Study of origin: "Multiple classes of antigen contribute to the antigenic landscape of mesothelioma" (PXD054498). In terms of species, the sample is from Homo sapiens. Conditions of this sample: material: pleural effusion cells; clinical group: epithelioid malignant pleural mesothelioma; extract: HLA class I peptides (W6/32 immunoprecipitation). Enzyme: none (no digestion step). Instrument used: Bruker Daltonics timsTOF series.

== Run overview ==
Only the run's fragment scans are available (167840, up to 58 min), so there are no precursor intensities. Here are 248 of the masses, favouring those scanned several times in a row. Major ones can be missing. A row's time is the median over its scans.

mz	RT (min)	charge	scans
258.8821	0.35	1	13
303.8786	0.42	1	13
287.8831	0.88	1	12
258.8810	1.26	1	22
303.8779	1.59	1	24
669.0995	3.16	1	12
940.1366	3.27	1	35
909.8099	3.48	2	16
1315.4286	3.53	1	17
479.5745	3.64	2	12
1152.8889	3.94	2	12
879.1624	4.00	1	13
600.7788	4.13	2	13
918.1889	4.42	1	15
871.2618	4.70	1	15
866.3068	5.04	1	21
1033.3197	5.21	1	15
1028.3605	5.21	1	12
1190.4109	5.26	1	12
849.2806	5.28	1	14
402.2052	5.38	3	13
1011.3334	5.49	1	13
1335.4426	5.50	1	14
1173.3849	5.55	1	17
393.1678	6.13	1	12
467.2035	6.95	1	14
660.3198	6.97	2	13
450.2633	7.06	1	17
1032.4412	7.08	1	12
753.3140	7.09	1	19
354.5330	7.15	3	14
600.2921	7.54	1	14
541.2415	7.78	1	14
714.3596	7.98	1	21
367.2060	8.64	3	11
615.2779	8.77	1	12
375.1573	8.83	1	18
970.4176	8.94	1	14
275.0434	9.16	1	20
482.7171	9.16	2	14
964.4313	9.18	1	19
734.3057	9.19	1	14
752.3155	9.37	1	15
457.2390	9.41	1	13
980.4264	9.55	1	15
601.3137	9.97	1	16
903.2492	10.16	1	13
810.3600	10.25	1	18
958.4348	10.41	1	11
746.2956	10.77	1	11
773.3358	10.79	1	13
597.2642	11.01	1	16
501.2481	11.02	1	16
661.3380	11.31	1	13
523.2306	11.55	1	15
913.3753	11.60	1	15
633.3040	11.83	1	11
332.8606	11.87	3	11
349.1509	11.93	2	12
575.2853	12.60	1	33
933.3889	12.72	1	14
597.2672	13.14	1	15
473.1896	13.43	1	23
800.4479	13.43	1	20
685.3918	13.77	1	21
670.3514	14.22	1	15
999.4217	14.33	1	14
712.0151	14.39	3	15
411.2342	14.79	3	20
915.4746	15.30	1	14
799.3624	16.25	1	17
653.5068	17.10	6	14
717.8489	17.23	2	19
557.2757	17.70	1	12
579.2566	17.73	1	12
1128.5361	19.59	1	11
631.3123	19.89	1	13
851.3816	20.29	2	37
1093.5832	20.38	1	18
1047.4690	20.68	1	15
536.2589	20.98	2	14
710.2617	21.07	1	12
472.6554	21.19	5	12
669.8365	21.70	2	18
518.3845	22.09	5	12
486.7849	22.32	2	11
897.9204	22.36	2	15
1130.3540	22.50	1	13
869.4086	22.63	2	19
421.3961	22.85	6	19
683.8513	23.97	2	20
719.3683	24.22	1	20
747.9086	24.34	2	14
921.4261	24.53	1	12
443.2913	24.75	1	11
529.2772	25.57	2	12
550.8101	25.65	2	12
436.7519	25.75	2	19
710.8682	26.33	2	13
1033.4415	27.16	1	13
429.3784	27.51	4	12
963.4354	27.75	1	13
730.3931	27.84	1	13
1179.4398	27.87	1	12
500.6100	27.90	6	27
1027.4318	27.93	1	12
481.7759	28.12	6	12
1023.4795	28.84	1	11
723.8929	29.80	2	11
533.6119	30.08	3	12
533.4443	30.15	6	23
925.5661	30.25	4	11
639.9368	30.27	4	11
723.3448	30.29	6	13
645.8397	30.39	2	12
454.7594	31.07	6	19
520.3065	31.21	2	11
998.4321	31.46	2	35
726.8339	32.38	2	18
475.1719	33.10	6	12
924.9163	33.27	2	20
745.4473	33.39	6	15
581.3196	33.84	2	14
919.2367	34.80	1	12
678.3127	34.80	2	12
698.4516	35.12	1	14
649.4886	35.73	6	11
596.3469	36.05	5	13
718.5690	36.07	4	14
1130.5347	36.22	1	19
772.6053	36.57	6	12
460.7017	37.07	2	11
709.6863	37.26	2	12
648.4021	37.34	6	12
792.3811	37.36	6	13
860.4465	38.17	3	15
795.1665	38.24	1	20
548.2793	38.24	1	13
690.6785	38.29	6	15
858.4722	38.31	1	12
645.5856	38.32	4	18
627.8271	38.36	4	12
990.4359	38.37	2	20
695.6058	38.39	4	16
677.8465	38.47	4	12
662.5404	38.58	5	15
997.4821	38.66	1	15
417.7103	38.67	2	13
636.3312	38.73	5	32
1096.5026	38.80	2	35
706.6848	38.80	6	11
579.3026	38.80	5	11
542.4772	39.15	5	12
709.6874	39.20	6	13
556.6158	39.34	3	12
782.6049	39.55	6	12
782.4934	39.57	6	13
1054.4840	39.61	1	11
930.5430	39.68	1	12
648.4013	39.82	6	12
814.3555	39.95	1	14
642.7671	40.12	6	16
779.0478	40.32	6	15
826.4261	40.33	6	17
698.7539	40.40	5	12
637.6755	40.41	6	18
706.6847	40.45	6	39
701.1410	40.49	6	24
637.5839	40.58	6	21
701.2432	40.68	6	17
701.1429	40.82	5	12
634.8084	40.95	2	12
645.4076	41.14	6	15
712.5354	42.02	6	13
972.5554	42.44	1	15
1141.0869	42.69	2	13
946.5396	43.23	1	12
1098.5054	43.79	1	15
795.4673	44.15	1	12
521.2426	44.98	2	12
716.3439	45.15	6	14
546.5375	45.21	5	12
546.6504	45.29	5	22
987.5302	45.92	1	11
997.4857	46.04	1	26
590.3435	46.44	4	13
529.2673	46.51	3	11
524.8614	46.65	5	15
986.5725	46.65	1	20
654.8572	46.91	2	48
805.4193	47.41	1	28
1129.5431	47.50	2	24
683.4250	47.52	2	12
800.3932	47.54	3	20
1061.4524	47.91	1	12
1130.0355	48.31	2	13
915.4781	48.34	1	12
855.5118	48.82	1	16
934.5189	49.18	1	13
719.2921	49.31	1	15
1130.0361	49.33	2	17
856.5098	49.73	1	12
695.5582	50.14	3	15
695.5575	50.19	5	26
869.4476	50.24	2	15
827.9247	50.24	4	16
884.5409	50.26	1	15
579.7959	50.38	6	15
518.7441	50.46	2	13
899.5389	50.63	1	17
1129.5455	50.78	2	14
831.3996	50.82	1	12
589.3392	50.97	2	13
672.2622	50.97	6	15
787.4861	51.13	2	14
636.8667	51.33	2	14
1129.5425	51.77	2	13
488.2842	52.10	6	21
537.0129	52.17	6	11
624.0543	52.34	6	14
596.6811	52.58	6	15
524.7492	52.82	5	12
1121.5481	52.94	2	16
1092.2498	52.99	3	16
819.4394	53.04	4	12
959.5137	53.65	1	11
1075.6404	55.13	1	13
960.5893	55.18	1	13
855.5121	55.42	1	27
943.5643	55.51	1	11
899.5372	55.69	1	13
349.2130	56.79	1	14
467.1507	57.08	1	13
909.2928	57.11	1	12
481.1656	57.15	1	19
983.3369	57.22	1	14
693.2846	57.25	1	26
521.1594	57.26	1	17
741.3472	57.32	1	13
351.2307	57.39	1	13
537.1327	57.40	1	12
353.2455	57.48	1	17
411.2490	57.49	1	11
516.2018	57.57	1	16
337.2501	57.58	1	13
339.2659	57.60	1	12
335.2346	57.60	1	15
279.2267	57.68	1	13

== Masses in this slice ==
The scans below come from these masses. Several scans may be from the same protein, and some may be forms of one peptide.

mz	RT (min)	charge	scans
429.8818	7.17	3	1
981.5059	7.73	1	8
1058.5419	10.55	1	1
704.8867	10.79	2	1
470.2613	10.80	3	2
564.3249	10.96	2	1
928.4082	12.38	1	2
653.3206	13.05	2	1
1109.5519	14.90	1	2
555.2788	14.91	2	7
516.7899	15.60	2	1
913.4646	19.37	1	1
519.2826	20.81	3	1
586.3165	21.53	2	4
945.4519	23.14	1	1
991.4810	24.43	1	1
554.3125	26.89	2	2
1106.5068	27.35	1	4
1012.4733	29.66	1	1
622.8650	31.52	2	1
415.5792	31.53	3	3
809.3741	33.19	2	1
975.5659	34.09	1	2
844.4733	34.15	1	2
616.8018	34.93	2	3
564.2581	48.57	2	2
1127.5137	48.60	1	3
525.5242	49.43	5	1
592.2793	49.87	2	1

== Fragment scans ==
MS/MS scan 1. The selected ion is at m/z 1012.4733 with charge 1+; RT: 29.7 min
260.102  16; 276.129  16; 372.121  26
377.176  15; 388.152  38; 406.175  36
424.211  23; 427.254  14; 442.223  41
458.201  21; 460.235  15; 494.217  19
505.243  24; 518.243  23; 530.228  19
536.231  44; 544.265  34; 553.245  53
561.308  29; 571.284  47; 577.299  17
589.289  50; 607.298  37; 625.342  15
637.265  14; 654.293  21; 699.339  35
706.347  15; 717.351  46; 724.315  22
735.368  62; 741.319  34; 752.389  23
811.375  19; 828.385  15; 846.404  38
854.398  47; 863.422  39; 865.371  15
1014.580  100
Possible peptides:
#1 ASLSTFQQM [99%]
Source protein: Actin, cytoplasmic 1 (ACTB, P60709) (or a close relative)
Fragment annotation: 260.10 is y2-18 | 276.13 is FQ internal | 377.18 is TFQ internal | 406.18 is y3 | 442.22 is b5-18 | 460.24 is b5 | 505.24 is TFQQ internal | 536.23 is y4-17 | 553.25 is y4 | 589.29 is b6-18 | 607.30 is b6 | 637.27 is y5-17 | 654.29 is y5 | 717.35 is b7-18 | 724.32 is y6-17 | 735.37 is b7 | 741.32 is y6 | 846.40 is b8-17 | 854.40 is y7 | 863.42 is b8

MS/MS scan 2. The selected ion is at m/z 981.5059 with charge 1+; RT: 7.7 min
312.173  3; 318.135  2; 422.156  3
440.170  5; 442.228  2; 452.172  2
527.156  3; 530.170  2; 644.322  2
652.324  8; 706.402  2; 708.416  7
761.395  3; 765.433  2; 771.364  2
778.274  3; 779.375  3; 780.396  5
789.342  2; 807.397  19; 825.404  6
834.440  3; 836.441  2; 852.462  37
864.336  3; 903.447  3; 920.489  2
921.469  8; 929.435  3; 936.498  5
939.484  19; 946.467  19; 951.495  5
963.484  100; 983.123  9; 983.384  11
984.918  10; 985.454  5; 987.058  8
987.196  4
Possible peptides:
#1 ESGPSIVHR [99%]
Source protein: Actin, cytoplasmic 1 (ACTB, P60709) (or a close relative)
Fragment annotation: 312.17 is y2 | 440.17 is b5-18 | 652.32 is b7-18 | 708.42 is y6 | 765.43 is y7 | 807.40 is b8 | 834.44 is y8-18 | 852.46 is y8 | 963.48 is prec-18

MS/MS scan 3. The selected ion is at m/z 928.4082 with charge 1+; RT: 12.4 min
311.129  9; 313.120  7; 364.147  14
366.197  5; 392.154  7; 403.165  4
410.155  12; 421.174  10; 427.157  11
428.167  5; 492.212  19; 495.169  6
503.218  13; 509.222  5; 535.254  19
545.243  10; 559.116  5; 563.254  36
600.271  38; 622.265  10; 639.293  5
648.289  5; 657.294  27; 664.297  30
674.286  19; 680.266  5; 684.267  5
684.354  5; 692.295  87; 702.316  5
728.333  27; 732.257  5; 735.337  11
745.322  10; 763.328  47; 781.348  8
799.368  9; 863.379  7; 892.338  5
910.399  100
Possible peptides:
#1 EAAGPHEAF [99%]
Source protein: Zinc finger protein 449 (ZNF449, Q6P9G9)
Fragment annotation: 311.13 is b4-18 | 421.17 is GPHE internal | 503.22 is y4 | 535.25 is a6 | 545.24 is b6-18 | 563.25 is b6 | 600.27 is y5 | 639.29 is y6-18 | 657.29 is y6 | 664.30 is a7 | 674.29 is b7-18 | 692.30 is b7 | 728.33 is y7 | 735.34 is a8 | 745.32 is b8-18 | 763.33 is b8 | 781.35 is y8-18 | 799.37 is y8 | 910.40 is prec-18

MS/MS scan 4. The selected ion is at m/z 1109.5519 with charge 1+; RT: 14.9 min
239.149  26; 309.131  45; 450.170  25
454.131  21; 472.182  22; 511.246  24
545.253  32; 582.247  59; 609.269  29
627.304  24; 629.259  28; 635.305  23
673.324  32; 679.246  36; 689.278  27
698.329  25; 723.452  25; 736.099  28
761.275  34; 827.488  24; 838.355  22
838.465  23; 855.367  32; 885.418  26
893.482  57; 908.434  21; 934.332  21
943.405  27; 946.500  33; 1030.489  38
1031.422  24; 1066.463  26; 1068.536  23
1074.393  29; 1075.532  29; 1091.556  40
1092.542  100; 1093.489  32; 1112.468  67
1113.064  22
Possible peptides:
#1 SELQSQVRY [90%]
Source protein: LIM and SH3 domain protein 1 (LASP1, Q14847)
Fragment annotation: 545.25 is b5 | 635.31 is y5-17 | 673.32 is b6 | 893.48 is y7 | 1091.56 is prec-18 | 1092.54 is prec-17

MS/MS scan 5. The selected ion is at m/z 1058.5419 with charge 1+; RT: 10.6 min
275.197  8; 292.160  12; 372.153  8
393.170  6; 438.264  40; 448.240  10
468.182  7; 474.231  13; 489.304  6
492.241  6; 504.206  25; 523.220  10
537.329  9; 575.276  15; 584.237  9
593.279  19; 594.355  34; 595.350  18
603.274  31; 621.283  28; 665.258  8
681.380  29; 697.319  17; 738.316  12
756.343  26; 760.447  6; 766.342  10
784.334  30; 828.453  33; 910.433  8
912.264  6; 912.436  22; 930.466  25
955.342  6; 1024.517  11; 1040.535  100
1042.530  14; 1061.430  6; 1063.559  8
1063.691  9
Possible peptides:
#1 ETFSGVYKK [99%]
Source protein: Small ribosomal subunit protein eS7 (RPS7, P62081)
Fragment annotation: 275.20 is y2 | 292.16 is YK internal | 393.17 is TFSG internal | 438.26 is y3 | 504.21 is b5-18 | 537.33 is y4 | 593.28 is a6 | 594.36 is y5 | 595.35 is y5 isotope | 603.27 is b6-18 | 621.28 is b6 | 681.38 is y6 | 756.34 is a7 | 766.34 is b7-18 | 784.33 is b7 | 828.45 is y7 | 912.44 is b8 | 1040.54 is prec-18

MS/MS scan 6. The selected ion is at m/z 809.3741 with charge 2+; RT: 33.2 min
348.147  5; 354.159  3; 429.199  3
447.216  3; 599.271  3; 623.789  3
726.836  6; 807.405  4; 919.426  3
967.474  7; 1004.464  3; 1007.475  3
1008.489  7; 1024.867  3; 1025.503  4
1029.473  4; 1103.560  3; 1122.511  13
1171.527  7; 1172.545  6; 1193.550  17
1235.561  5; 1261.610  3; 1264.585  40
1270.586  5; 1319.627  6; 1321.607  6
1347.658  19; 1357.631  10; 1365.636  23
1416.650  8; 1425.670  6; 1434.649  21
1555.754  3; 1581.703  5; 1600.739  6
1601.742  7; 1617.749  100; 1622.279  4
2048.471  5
Possible peptides:
#1 PYSVGFREADAATSF [99%]
Source protein: Ankyrin-1 (ANK1, P16157)
Fragment annotation: 348.15 is b3 | 354.16 is y3 | 429.20 is b4-18 | 447.22 is b4 | 623.79 is b12-18^2+ | 726.84 is b14^2+ | 807.41 is b7 | 919.43 is b8-17 | 1007.48 is b9 | 1122.51 is b10 | 1171.53 is y11 | 1172.55 is y11 isotope | 1193.55 is b11 | 1264.59 is b12 | 1270.59 is y12 | 1357.63 is y13 | 1365.64 is b13 | 1434.65 is b14-18 | 1617.75 is prec

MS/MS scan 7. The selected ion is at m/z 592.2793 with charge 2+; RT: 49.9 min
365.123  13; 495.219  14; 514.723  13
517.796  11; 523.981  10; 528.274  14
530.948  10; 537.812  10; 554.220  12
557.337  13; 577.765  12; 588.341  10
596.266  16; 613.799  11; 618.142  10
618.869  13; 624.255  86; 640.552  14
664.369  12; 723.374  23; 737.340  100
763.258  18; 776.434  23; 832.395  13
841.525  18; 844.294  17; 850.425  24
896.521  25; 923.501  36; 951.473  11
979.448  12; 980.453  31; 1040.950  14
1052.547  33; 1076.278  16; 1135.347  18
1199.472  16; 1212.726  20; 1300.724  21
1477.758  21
Possible peptides:
#1 EDHLEILEW [98%]
Source protein: DNA polymerase delta subunit 2 (POLD2, P49005)
Fragment annotation: 495.22 is b4 | 596.27 is a5 | 624.26 is b5 | 737.34 is b6 | 850.43 is b7 | 951.47 is a8 | 979.45 is b8

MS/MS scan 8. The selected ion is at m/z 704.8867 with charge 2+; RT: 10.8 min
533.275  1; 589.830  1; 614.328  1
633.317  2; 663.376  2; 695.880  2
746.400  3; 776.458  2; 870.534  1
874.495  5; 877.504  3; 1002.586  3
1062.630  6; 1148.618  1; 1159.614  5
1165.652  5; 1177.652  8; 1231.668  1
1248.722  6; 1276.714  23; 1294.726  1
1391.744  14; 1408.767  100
Possible peptides:
#1 SGVYKKLTGKDVN [99%]
Source protein: Small ribosomal subunit protein eS7 (RPS7, P62081)
Fragment annotation: 633.32 is y6 | 663.38 is b6 | 695.88 is prec-18^2+ | 746.40 is y7 | 776.46 is b7 | 874.50 is y8 | 877.50 is b8 | 1002.59 is y9 | 1062.63 is b10 | 1148.62 is y10-17 | 1165.65 is y10 | 1177.65 is b11 | 1248.72 is a12 | 1276.71 is b12 | 1408.77 is prec

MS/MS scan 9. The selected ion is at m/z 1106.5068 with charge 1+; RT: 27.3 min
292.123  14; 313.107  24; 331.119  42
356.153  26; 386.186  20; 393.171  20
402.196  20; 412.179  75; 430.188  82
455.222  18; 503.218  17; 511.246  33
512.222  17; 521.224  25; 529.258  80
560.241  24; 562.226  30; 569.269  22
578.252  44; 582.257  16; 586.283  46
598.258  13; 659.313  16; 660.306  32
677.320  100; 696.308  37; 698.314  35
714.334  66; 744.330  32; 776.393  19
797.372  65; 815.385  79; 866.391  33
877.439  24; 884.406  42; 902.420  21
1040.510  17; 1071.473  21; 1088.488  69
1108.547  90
Possible peptides:
#1 DNTVVGQTSW [99%]
Source protein: Serine/threonine-protein kinase N1 (PKN1, Q16512) (or a close relative)
Fragment annotation: 292.12 is y2 | 331.12 is b3 | 393.17 is y3 | 402.20 is a4 | 430.19 is b4 | 503.22 is y4-18 | 511.25 is b5-18 | 512.22 is b5-17 | 521.22 is y4 | 529.26 is b5 | 560.24 is y5-18 | 569.27 is b6-17 | 578.25 is y5 | 586.28 is b6 | 659.31 is y6-18 | 660.31 is y6-17 | 677.32 is y6 | 696.31 is b7-18 | 714.33 is b7 | 776.39 is y7 | 797.37 is b8-18 | 815.39 is b8 | 877.44 is y8 | 884.41 is b9-18 | 902.42 is b9 | 1088.49 is prec-18

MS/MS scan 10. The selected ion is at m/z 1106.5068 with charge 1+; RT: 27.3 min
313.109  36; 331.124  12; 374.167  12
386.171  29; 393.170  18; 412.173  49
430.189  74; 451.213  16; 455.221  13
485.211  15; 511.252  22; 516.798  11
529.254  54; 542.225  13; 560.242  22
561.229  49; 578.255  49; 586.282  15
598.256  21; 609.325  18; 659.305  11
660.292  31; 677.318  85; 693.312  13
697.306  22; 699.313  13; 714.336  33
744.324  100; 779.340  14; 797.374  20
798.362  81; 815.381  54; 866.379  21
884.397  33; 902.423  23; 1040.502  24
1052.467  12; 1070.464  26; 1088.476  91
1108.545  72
Same precursor as scan 9 and at about the same time. The peaks in common include scan 9's b5, b6, b7, b8, b9, y3, y5 and y6.
Possible peptides:
#1 DNTVVGQTSW [99%]
Source protein: Serine/threonine-protein kinase N1 (PKN1, Q16512) (or a close relative)
Fragment annotation: 331.12 is b3 | 374.17 is GQTS internal | 393.17 is y3 | 430.19 is b4 | 511.25 is b5-18 | 529.25 is b5 | 560.24 is y5-18 | 561.23 is y5-17 | 578.26 is y5 | 586.28 is b6 | 659.31 is y6-18 | 660.29 is y6-17 | 677.32 is y6 | 697.31 is b7-17 | 714.34 is b7 | 797.37 is b8-18 | 798.36 is b8-17 | 815.38 is b8 | 884.40 is b9-18 | 902.42 is b9 | 1088.48 is prec-18

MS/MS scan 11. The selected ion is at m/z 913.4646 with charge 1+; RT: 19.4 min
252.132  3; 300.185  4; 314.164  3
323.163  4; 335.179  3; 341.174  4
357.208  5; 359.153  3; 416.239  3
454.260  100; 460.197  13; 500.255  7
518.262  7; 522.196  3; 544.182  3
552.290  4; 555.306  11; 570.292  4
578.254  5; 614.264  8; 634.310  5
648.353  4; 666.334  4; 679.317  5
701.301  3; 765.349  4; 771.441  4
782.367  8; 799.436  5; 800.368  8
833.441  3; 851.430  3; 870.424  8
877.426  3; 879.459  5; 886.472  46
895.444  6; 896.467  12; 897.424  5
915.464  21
Possible peptides:
#1 TQETPGPAL [95%]
Source protein: Serine/threonine-protein kinase N1 (PKN1, Q16512)
Fragment annotation: 252.13 is PGP internal | 300.19 is y3 | 323.16 is PGPA internal | 357.21 is y4 | 359.15 is b3 | 454.26 is y5 | 460.20 is b4 | 555.31 is y6 | 614.26 is b6 | 666.33 is y7-18 | 782.37 is b8 | 895.44 is prec-18

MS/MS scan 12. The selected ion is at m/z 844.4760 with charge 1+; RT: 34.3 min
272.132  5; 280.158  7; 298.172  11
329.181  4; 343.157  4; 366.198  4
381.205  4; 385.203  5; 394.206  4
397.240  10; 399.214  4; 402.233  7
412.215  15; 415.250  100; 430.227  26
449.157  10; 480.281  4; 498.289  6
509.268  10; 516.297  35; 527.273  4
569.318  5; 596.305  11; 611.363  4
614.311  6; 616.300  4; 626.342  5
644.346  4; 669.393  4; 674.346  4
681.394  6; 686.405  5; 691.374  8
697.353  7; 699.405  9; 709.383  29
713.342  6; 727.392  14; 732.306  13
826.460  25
Possible peptides:
#1 SAGLTPSLV [98%]
Source protein: Ankyrin-1 (ANK1, P16157)
Fragment annotation: 298.17 is PSL internal | 329.18 is b4 | 397.24 is y4-18 | 402.23 is a5 | 412.22 is b5-18 | 415.25 is y4 | 430.23 is b5 | 498.29 is y5-18 | 509.27 is b6-18 | 516.30 is y5 | 527.27 is b6 | 596.31 is b7-18 | 611.36 is y6-18 | 614.31 is b7 | 686.41 is y7 | 699.41 is a8 | 709.38 is b8-18 | 727.39 is b8 | 826.46 is prec-18

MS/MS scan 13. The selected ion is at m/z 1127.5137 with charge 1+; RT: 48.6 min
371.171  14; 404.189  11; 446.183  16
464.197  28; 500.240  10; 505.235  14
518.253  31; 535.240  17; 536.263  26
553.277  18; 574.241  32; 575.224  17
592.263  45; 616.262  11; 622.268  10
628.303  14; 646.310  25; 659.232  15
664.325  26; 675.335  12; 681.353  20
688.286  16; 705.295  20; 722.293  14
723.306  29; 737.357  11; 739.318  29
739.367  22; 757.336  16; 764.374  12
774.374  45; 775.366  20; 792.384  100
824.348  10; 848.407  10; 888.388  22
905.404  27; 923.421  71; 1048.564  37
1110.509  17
Possible peptides:
#1 SLSTFQQMW [99%]
Source protein: Actin, cytoplasmic 1 (ACTB, P60709) (or a close relative)
Fragment annotation: 404.19 is FQQ internal | 446.18 is y3-18 | 464.20 is y3 | 505.24 is TFQQ internal | 518.25 is b5-18 | 536.26 is b5 | 574.24 is y4-18 | 575.22 is y4-17 | 646.31 is b6-18 | 664.33 is b6 | 722.29 is y5-17 | 739.32 is y5 | 774.37 is b7-18 | 775.37 is b7-17 | 792.38 is b7 | 905.40 is b8-18 | 923.42 is b8

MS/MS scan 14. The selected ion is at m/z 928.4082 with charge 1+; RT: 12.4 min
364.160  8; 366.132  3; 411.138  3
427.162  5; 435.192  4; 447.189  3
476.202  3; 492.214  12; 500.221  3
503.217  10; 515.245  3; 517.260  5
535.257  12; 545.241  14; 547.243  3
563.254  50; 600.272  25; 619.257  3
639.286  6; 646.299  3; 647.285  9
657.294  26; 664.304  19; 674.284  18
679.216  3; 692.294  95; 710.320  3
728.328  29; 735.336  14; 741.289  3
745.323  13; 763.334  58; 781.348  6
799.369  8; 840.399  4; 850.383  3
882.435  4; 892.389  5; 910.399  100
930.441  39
Same precursor as scan 3 and at about the same time. Shared peaks include that scan's b6, b7, b8, y4, y5, y6, y7 and y8.
Possible peptides:
#1 EAAGPHEAF [99%]
Source protein: Zinc finger protein 449 (ZNF449, Q6P9G9)
Fragment annotation: 364.16 is PHE internal | 435.19 is PHEA internal | 503.22 is y4 | 535.26 is a6 | 545.24 is b6-18 | 563.25 is b6 | 600.27 is y5 | 639.29 is y6-18 | 657.29 is y6 | 664.30 is a7 | 674.28 is b7-18 | 692.29 is b7 | 710.32 is y7-18 | 728.33 is y7 | 735.34 is a8 | 745.32 is b8-18 | 763.33 is b8 | 781.35 is y8-18 | 799.37 is y8 | 910.40 is prec-18

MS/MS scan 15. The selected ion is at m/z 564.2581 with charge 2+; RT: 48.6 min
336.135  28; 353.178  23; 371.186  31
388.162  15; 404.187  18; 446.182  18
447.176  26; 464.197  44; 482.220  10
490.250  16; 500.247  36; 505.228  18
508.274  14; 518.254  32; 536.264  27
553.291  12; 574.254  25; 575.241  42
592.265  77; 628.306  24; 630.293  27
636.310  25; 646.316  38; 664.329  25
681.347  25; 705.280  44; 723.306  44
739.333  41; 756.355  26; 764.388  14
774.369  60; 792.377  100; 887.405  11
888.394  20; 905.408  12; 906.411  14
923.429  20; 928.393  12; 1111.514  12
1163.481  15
Same neutral mass as scan 13, at another charge and at about the same time. The peaks in common include that scan's b5, b6, b7, b8, y3 and y5.
Possible peptides:
#1 SLSTFQQMW [99%]
Source protein: Actin, cytoplasmic 1 (ACTB, P60709) (or a close relative)
Fragment annotation: 336.14 is y2 | 371.19 is b4-18 | 388.16 is QQM internal | 404.19 is FQQ internal | 446.18 is y3-18 | 447.18 is y3-17 | 464.20 is y3 | 508.27 is a5 | 518.25 is b5-18 | 536.26 is b5 | 575.24 is y4-17 | 592.27 is y4 | 646.32 is b6-18 | 664.33 is b6 | 739.33 is y5 | 764.39 is a7 | 774.37 is b7-18 | 792.38 is b7 | 905.41 is b8-18 | 906.41 is b8-17 | 923.43 is b8

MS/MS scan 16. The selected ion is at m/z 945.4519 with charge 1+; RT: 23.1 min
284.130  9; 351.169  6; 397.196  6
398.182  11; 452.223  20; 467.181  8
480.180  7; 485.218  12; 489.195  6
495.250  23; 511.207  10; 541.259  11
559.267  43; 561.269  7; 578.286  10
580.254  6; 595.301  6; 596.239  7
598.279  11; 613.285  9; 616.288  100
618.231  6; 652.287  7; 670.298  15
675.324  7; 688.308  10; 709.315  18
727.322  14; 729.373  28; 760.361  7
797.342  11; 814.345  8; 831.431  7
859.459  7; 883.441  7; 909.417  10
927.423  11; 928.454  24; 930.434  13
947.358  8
Possible peptides:
#1 DTIGPEGGSL [99%]
Source protein: Ankyrin-1 (ANK1, P16157)
Fragment annotation: 541.26 is y6-18 | 559.27 is y6 | 598.28 is y7-18 | 613.29 is b6 | 616.29 is y7 | 652.29 is b7-18 | 670.30 is b7 | 709.32 is b8-18 | 727.32 is b8 | 729.37 is y8 | 814.35 is b9 | 927.42 is prec-18

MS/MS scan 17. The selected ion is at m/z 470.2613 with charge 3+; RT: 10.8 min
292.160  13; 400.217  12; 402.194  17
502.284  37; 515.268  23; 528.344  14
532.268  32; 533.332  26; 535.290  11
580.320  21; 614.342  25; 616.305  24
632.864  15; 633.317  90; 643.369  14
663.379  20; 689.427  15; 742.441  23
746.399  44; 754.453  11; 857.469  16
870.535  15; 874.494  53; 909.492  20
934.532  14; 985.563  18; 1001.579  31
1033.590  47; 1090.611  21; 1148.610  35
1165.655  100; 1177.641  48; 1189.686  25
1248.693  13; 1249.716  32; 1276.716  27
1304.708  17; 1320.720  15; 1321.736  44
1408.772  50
The same neutral mass as scan 8, in a different charge state and at about the same time. The peaks in common include scan 8's b6, b11, b12, y6, y7, y8 and y10.
Possible peptides:
#1 SGVYKKLTGKDVN [99%]
Source protein: Small ribosomal subunit protein eS7 (RPS7, P62081)
Fragment annotation: 292.16 is YK internal | 400.22 is GKDV internal | 402.19 is TGKD internal | 532.27 is y5 | 535.29 is b5 | 580.32 is b11-18^2+ | 632.86 is y11^2+ | 633.32 is y6 | 663.38 is b6 | 746.40 is y7 | 857.47 is y8-17 | 874.49 is y8 | 934.53 is b9 | 985.56 is y9-17 | 1148.61 is y10-17 | 1165.66 is y10 | 1177.64 is b11 | 1276.72 is b12 | 1304.71 is y12-17 | 1321.74 is y12 | 1408.77 is prec

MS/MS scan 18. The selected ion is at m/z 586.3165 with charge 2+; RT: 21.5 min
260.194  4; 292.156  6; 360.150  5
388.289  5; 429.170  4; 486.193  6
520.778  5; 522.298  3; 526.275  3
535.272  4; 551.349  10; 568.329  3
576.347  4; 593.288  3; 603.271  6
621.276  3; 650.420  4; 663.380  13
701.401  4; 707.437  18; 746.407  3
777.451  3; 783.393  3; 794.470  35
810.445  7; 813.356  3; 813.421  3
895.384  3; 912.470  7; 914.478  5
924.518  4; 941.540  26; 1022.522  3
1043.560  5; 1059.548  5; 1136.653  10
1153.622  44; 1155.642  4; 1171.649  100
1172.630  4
Against scan 5, this peptide measures about 113.08 Da heavier. Recurring here: that scan's b6. Moved by the same mass: scan 5's y2 to 388.29 (y3 here), y3 to 551.35 (y4 here), y4 to 650.42 (y5 here), y5 to 707.44 (y6 here), y6 to 794.47 (y7 here).
Possible peptides:
#1 ETFSGVYKKL [99%]
Source protein: Small ribosomal subunit protein eS7 (RPS7, P62081)
Fragment annotation: 260.19 is y2 | 360.15 is b3-18 | 388.29 is y3 | 520.78 is b9^2+ | 551.35 is y4 | 593.29 is a6 | 603.27 is b6-18 | 621.28 is b6 | 650.42 is y5 | 707.44 is y6 | 777.45 is y7-17 | 794.47 is y7 | 924.52 is y8-17 | 941.54 is y8 | 1022.52 is b9-18

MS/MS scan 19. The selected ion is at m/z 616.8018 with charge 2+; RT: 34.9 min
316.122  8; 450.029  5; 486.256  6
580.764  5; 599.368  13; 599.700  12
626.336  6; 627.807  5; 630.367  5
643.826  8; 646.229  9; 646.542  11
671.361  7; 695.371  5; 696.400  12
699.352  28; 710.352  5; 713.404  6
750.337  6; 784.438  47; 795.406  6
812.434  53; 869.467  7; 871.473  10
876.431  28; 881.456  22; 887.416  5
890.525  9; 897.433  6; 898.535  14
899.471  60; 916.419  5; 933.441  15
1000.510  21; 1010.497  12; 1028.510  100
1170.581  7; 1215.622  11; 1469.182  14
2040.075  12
Possible peptides:
#1 WIRENISEW [99%]
Source protein: Ribose-phosphate pyrophosphokinase 1 (PRPS1, P60891)
Fragment annotation: 316.12 is y2-18 | 671.36 is a5 | 699.35 is b5 | 784.44 is a6 | 795.41 is b6-17 | 812.43 is b6 | 871.47 is a7 | 881.46 is b7-18 | 899.47 is b7 | 916.42 is y7-17 | 933.44 is y7 | 1000.51 is a8 | 1010.50 is b8-18 | 1028.51 is b8

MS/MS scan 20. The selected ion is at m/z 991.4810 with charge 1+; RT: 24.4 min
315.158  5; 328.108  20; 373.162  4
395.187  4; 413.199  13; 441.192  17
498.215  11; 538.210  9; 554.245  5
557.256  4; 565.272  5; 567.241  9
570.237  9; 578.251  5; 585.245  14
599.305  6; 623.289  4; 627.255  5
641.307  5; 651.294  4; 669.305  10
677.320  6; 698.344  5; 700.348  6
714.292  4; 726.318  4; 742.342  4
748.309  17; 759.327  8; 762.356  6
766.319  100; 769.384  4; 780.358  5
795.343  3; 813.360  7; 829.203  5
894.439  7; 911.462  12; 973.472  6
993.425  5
Against scan 9, the neutral mass is about 115.03 Da lighter. Recurring here: that scan's y5 and y6. Moved by the same mass: that scan's b4 to 315.16 (b3 here), b7 to 599.31 (b6 here), b8 to 700.35 (b7 here).
Possible peptides:
#1 NTVVGQTSW [90%]
Source protein: Serine/threonine-protein kinase N1 (PKN1, Q16512) (or a close relative)
Fragment annotation: 315.16 is b3 | 578.25 is y5 | 599.31 is b6 | 677.32 is y6 | 700.35 is b7 | 759.33 is y7-17 | 769.38 is b8-18 | 973.47 is prec-18

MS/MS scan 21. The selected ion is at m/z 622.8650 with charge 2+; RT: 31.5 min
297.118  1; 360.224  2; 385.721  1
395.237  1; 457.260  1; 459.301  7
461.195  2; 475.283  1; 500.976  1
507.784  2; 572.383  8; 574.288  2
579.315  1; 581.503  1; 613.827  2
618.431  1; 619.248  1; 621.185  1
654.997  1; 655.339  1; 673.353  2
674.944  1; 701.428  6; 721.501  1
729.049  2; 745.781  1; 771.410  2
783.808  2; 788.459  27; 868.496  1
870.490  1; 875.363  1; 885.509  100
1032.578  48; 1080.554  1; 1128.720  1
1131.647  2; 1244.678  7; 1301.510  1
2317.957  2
Possible peptides:
#1 LVFPSEIVGKR [99%]
Source protein: Small ribosomal subunit protein eS7 (RPS7, P62081)
Fragment annotation: 360.22 is b3 | 459.30 is y4 | 461.20 is FPSE internal | 507.78 is y9-18^2+ | 572.38 is y5 | 655.34 is b6-18 | 673.35 is b6 | 701.43 is y6 | 788.46 is y7 | 885.51 is b8 | 1032.58 is y9 | 1131.65 is y10

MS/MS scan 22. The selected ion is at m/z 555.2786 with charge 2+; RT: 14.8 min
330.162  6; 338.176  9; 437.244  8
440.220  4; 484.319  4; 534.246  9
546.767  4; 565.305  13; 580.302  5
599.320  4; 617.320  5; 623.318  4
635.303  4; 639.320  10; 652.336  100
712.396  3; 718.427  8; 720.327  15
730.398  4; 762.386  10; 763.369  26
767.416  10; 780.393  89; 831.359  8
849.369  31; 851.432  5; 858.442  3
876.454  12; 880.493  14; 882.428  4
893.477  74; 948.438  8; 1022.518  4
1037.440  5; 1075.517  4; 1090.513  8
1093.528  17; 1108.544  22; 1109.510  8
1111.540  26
Possible peptides:
#1 SELQSQVRY [99%]
Source protein: LIM and SH3 domain protein 1 (LASP1, Q14847)
Fragment annotation: 330.16 is b3 | 338.18 is y2 | 437.24 is y3 | 546.77 is prec-17^2+ | 565.31 is y4 | 635.30 is y5-17 | 652.34 is y5 | 762.39 is y6-18 | 763.37 is y6-17 | 780.39 is y6 | 876.45 is y7-17 | 893.48 is y7 | 1022.52 is y8

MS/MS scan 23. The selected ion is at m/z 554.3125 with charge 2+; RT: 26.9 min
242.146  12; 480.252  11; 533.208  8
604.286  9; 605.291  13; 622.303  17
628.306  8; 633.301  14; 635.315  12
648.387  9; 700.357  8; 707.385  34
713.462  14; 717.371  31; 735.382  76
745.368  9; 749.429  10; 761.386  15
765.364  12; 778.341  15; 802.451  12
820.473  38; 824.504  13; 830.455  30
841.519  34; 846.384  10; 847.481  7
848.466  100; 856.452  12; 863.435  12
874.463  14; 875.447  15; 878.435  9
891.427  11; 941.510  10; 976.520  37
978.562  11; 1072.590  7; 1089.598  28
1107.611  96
Possible peptides:
#1 EHQRALIQL [99%]
Source protein: Integrator complex subunit 10 (INTS10, Q9NVR2)
Fragment annotation: 242.15 is y2-18 | 480.25 is b8-17^2+ | 604.29 is b5-18 | 622.30 is b5 | 707.39 is a6 | 713.46 is y6 | 717.37 is b6-18 | 735.38 is b6 | 820.47 is a7 | 824.50 is y7-17 | 830.46 is b7-18 | 841.52 is y7 | 848.47 is b7 | 976.52 is b8 | 978.56 is y8 | 1107.61 is prec

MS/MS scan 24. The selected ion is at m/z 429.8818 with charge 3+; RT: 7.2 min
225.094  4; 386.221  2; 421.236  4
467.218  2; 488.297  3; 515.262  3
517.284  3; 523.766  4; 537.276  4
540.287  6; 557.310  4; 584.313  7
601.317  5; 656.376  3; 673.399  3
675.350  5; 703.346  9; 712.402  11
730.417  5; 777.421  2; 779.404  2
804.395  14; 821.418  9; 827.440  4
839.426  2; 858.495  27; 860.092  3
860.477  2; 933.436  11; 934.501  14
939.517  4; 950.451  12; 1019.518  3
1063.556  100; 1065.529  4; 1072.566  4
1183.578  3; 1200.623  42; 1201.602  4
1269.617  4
Possible peptides: none found

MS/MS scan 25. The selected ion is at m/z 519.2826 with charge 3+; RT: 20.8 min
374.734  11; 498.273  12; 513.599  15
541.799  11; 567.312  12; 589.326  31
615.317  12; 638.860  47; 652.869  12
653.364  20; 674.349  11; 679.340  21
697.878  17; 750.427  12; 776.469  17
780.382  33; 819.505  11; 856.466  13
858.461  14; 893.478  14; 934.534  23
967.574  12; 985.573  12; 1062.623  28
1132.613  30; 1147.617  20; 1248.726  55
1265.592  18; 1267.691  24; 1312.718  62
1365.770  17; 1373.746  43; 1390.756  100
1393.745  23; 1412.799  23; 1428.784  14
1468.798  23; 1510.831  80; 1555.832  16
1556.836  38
Relative to scan 17, the neutral mass is about 147.06 Da heavier. Recurring here: that scan's b9. Shifted by that mass: that scan's y5 to 679.34 (y6 here), y6 to 780.38 (y7 here), y7 to 893.48 (y8 here), y10 to 1312.72 (y11 here), y12 to 1468.80 (y13 here).
Possible peptides:
#1 SGVYKKLTGKDVNF [99%]
Source protein: Small ribosomal subunit protein eS7 (RPS7, P62081)
Fragment annotation: 513.60 is prec-17^3+ | 589.33 is b11^2+ | 638.86 is b12^2+ | 679.34 is y6 | 697.88 is y12-17^2+ | 776.47 is b7 | 780.38 is y7 | 893.48 is y8 | 934.53 is b9 | 1062.62 is b10 | 1132.61 is y10-17 | 1312.72 is y11 | 1373.75 is b13-17 | 1390.76 is b13 | 1393.75 is y12-18 | 1468.80 is y13 | 1555.83 is prec

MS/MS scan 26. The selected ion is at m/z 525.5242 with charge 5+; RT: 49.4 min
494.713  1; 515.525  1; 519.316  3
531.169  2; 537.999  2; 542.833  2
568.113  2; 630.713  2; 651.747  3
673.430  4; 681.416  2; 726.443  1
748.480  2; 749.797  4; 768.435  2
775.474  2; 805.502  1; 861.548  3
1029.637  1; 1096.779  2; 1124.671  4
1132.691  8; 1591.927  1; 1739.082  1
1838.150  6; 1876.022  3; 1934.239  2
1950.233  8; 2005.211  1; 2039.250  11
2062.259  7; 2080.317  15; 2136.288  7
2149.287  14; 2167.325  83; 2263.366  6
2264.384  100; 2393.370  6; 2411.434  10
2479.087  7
Compared with scan 21, the neutral mass is about 1378.87 Da heavier. Moved by the same mass: that scan's y4 to 1838.15 (y16 here), y6 to 2080.32 (y18 here), y7 to 2167.33 (y19 here), y9 to 2411.43 (y21 here).
Possible peptides:
#1 LVFPSEIVGKRIRVKLDGSRLIK [90%]
Source protein: Small ribosomal subunit protein eS7 (RPS7, P62081)
Fragment annotation: 673.43 is y6 | 768.44 is b7-18 | 861.55 is y15-17^2+ | 1029.64 is y9 | 1132.69 is y20^2+ | 1739.08 is y15 | 1838.15 is y16 | 1934.24 is y17-17 | 2062.26 is y18-18 | 2080.32 is y18 | 2149.29 is y19-18 | 2167.33 is y19 | 2264.38 is y20 | 2411.43 is y21

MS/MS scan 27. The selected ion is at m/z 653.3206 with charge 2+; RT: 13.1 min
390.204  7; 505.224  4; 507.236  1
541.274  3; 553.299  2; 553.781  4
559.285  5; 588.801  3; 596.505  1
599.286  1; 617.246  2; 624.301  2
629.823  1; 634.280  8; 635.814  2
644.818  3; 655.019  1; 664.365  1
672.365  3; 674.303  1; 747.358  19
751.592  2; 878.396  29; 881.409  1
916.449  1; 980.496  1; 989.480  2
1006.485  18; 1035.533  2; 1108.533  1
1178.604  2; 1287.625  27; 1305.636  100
Possible peptides:
#1 EAVKMLEDSQR [99%]
Source protein: Pyridoxal-dependent decarboxylase domain-containing protein 1 (PDXDC1, Q6P996) (or a close relative)
Fragment annotation: 390.20 is y3 | 505.22 is y4 | 541.27 is b5-18 | 553.30 is y9^2+ | 559.29 is b5 | 588.80 is y10^2+ | 617.25 is y5-17 | 634.28 is y5 | 644.82 is prec-17^2+ | 672.37 is b6 | 747.36 is y6 | 878.40 is y7 | 916.45 is b8 | 989.48 is y8-17 | 1006.49 is y8 | 1305.64 is prec

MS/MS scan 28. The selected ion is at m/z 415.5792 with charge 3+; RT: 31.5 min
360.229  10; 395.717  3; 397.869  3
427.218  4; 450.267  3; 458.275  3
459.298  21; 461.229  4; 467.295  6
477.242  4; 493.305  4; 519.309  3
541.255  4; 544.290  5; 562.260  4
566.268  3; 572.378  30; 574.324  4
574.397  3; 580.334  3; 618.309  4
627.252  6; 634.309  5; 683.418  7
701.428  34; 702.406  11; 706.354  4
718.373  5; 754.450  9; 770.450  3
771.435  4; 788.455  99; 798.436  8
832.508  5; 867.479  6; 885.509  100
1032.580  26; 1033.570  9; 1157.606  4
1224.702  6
Same neutral mass as scan 21, at another charge and at about the same time. The peaks in common include that scan's b3, b8, y4, y5, y6, y7 and y9.
Possible peptides:
#1 LVFPSEIVGKR [99%]
Source protein: Small ribosomal subunit protein eS7 (RPS7, P62081)
Fragment annotation: 360.23 is b3 | 427.22 is PSEI internal | 459.30 is y4 | 572.38 is y5 | 683.42 is y6-18 | 701.43 is y6 | 770.45 is y7-18 | 771.44 is y7-17 | 788.46 is y7 | 867.48 is b8-18 | 885.51 is b8 | 1032.58 is y9 | 1033.57 is y9 isotope

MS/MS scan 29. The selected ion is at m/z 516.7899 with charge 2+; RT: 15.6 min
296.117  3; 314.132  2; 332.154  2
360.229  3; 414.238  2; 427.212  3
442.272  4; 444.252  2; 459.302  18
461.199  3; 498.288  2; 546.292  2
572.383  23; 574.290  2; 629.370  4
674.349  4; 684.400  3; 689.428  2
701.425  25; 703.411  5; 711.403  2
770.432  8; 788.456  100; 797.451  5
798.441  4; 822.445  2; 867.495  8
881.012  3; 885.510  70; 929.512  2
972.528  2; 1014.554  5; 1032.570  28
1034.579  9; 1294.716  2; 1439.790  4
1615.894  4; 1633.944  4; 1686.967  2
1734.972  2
Compared with scan 21, the neutral mass is about 212.15 Da lighter. The peaks in common include that scan's y4, y5, y6 and y7. Moved by the same mass: scan 21's b6 to 461.20 (b4 here).
Possible peptides:
#1 FPSEIVGKR [99%]
Source protein: Small ribosomal subunit protein eS7 (RPS7, P62081)
Fragment annotation: 296.12 is PSE-18 internal | 314.13 is PSE internal | 332.15 is b3 | 360.23 is y3 | 427.21 is PSEI internal | 442.27 is y4-17 | 459.30 is y4 | 461.20 is b4 | 546.29 is a5 | 572.38 is y5 | 574.29 is b5 | 684.40 is y6-17 | 701.43 is y6 | 788.46 is y7 | 867.50 is y8-18 | 885.51 is y8 | 1032.57 is prec

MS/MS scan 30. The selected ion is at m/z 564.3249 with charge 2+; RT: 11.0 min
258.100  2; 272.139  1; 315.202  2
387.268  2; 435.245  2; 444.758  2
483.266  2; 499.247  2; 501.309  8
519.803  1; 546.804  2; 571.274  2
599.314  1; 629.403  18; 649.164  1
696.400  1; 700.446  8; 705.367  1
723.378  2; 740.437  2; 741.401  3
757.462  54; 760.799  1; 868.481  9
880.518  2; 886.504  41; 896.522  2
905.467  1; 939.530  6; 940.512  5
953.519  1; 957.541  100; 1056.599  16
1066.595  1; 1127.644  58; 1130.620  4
Possible peptides:
#1 AVAEGAKNVLR [99%]
Source protein: Serine/threonine-protein kinase N1 (PKN1, Q16512)
Fragment annotation: 315.20 is y5^2+ | 387.27 is y3 | 435.25 is y8-17^2+ | 499.25 is b6 | 501.31 is y4 | 519.80 is y10-18^2+ | 629.40 is y5 | 700.45 is y6 | 723.38 is b8-18 | 740.44 is y7-17 | 757.46 is y7 | 886.50 is y8 | 939.53 is y9-18 | 940.51 is y9-17 | 957.54 is y9 | 1056.60 is y10 | 1127.64 is prec

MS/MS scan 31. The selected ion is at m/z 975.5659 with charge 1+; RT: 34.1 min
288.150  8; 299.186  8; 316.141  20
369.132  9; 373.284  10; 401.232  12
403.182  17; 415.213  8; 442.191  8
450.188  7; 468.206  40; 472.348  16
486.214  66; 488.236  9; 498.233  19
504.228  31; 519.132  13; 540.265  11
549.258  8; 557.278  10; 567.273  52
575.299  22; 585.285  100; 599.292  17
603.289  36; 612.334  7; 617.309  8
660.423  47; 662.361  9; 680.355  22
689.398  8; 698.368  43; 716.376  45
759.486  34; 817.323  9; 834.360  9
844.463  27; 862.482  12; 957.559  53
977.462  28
Possible peptides:
#1 SEVSTVLKL [99%]
Source protein: Serine/threonine-protein kinase N1 (PKN1, Q16512)
Fragment annotation: 288.15 is a3 | 316.14 is b3 | 373.28 is y3 | 401.23 is STVL internal | 403.18 is b4 | 472.35 is y4 | 486.21 is b5-18 | 504.23 is b5 | 575.30 is a6 | 585.29 is b6-18 | 603.29 is b6 | 660.42 is y6 | 698.37 is b7-18 | 716.38 is b7 | 759.49 is y7 | 844.46 is b8 | 957.56 is prec-18

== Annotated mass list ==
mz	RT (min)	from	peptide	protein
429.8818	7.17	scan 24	not assigned	-
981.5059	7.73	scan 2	ESGPSIVHR	ACTB (or a close relative)
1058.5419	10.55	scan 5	ETFSGVYKK	RPS7
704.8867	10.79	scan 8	SGVYKKLTGKDVN	RPS7
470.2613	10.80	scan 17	SGVYKKLTGKDVN	RPS7
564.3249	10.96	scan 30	AVAEGAKNVLR	PKN1
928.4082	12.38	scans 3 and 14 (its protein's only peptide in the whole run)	EAAGPHEAF	ZNF449 (rests on one peptide)
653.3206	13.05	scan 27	EAVKMLEDSQR	PDXDC1 (or a close relative)
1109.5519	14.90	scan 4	SELQSQVRY	LASP1
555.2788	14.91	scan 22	SELQSQVRY	LASP1
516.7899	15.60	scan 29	FPSEIVGKR	RPS7
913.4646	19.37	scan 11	TQETPGPAL	PKN1
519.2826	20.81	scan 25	SGVYKKLTGKDVNF	RPS7
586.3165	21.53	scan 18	ETFSGVYKKL	RPS7
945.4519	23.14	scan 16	DTIGPEGGSL	ANK1
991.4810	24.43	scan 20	NTVVGQTSW	PKN1 (or a close relative)
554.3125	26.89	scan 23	EHQRALIQL	INTS10
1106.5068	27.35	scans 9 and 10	DNTVVGQTSW	PKN1 (or a close relative)
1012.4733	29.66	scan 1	ASLSTFQQM	ACTB (or a close relative)
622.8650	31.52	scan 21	LVFPSEIVGKR	RPS7
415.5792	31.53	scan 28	LVFPSEIVGKR	RPS7
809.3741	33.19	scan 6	PYSVGFREADAATSF	ANK1
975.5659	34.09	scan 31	SEVSTVLKL	PKN1
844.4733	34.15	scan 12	SAGLTPSLV	ANK1
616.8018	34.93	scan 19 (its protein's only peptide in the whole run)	WIRENISEW	PRPS1 (rests on one peptide)
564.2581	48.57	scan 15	SLSTFQQMW	ACTB (or a close relative)
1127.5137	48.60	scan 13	SLSTFQQMW	ACTB (or a close relative)
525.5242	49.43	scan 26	LVFPSEIVGKRIRVKLDGSRLIK	RPS7
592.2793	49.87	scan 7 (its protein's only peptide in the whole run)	EDHLEILEW	POLD2 (rests on one peptide)

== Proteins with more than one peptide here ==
- Scans 1, 2, 13 and 15: 3 peptides of Actin, cytoplasmic 1 (ACTB, P60709). These scans cover residues 347-356 and 364-372 of its 375 residues. Each could also come from a close relative.
- Scans 5, 8, 17, 18, 21, 25, 26, 28 and 29: 7 peptides of Small ribosomal subunit protein eS7 (RPS7, P62081). These scans cover residues 133-155 and 171-187 of its 194 residues.
- Scans 6, 12 and 16: 3 peptides of Ankyrin-1 (ANK1, P16157). These scans cover residues 2-16, 1074-1083 and 1570-1578 of its 1881 residues.
- Scans 9, 10, 11, 20, 30 and 31: 5 peptides of Serine/threonine-protein kinase N1 (PKN1, Q16512). These scans cover residues 227-237, 389-407 and 593-601 of its 942 residues. 2 of the peptides could also come from a close relative.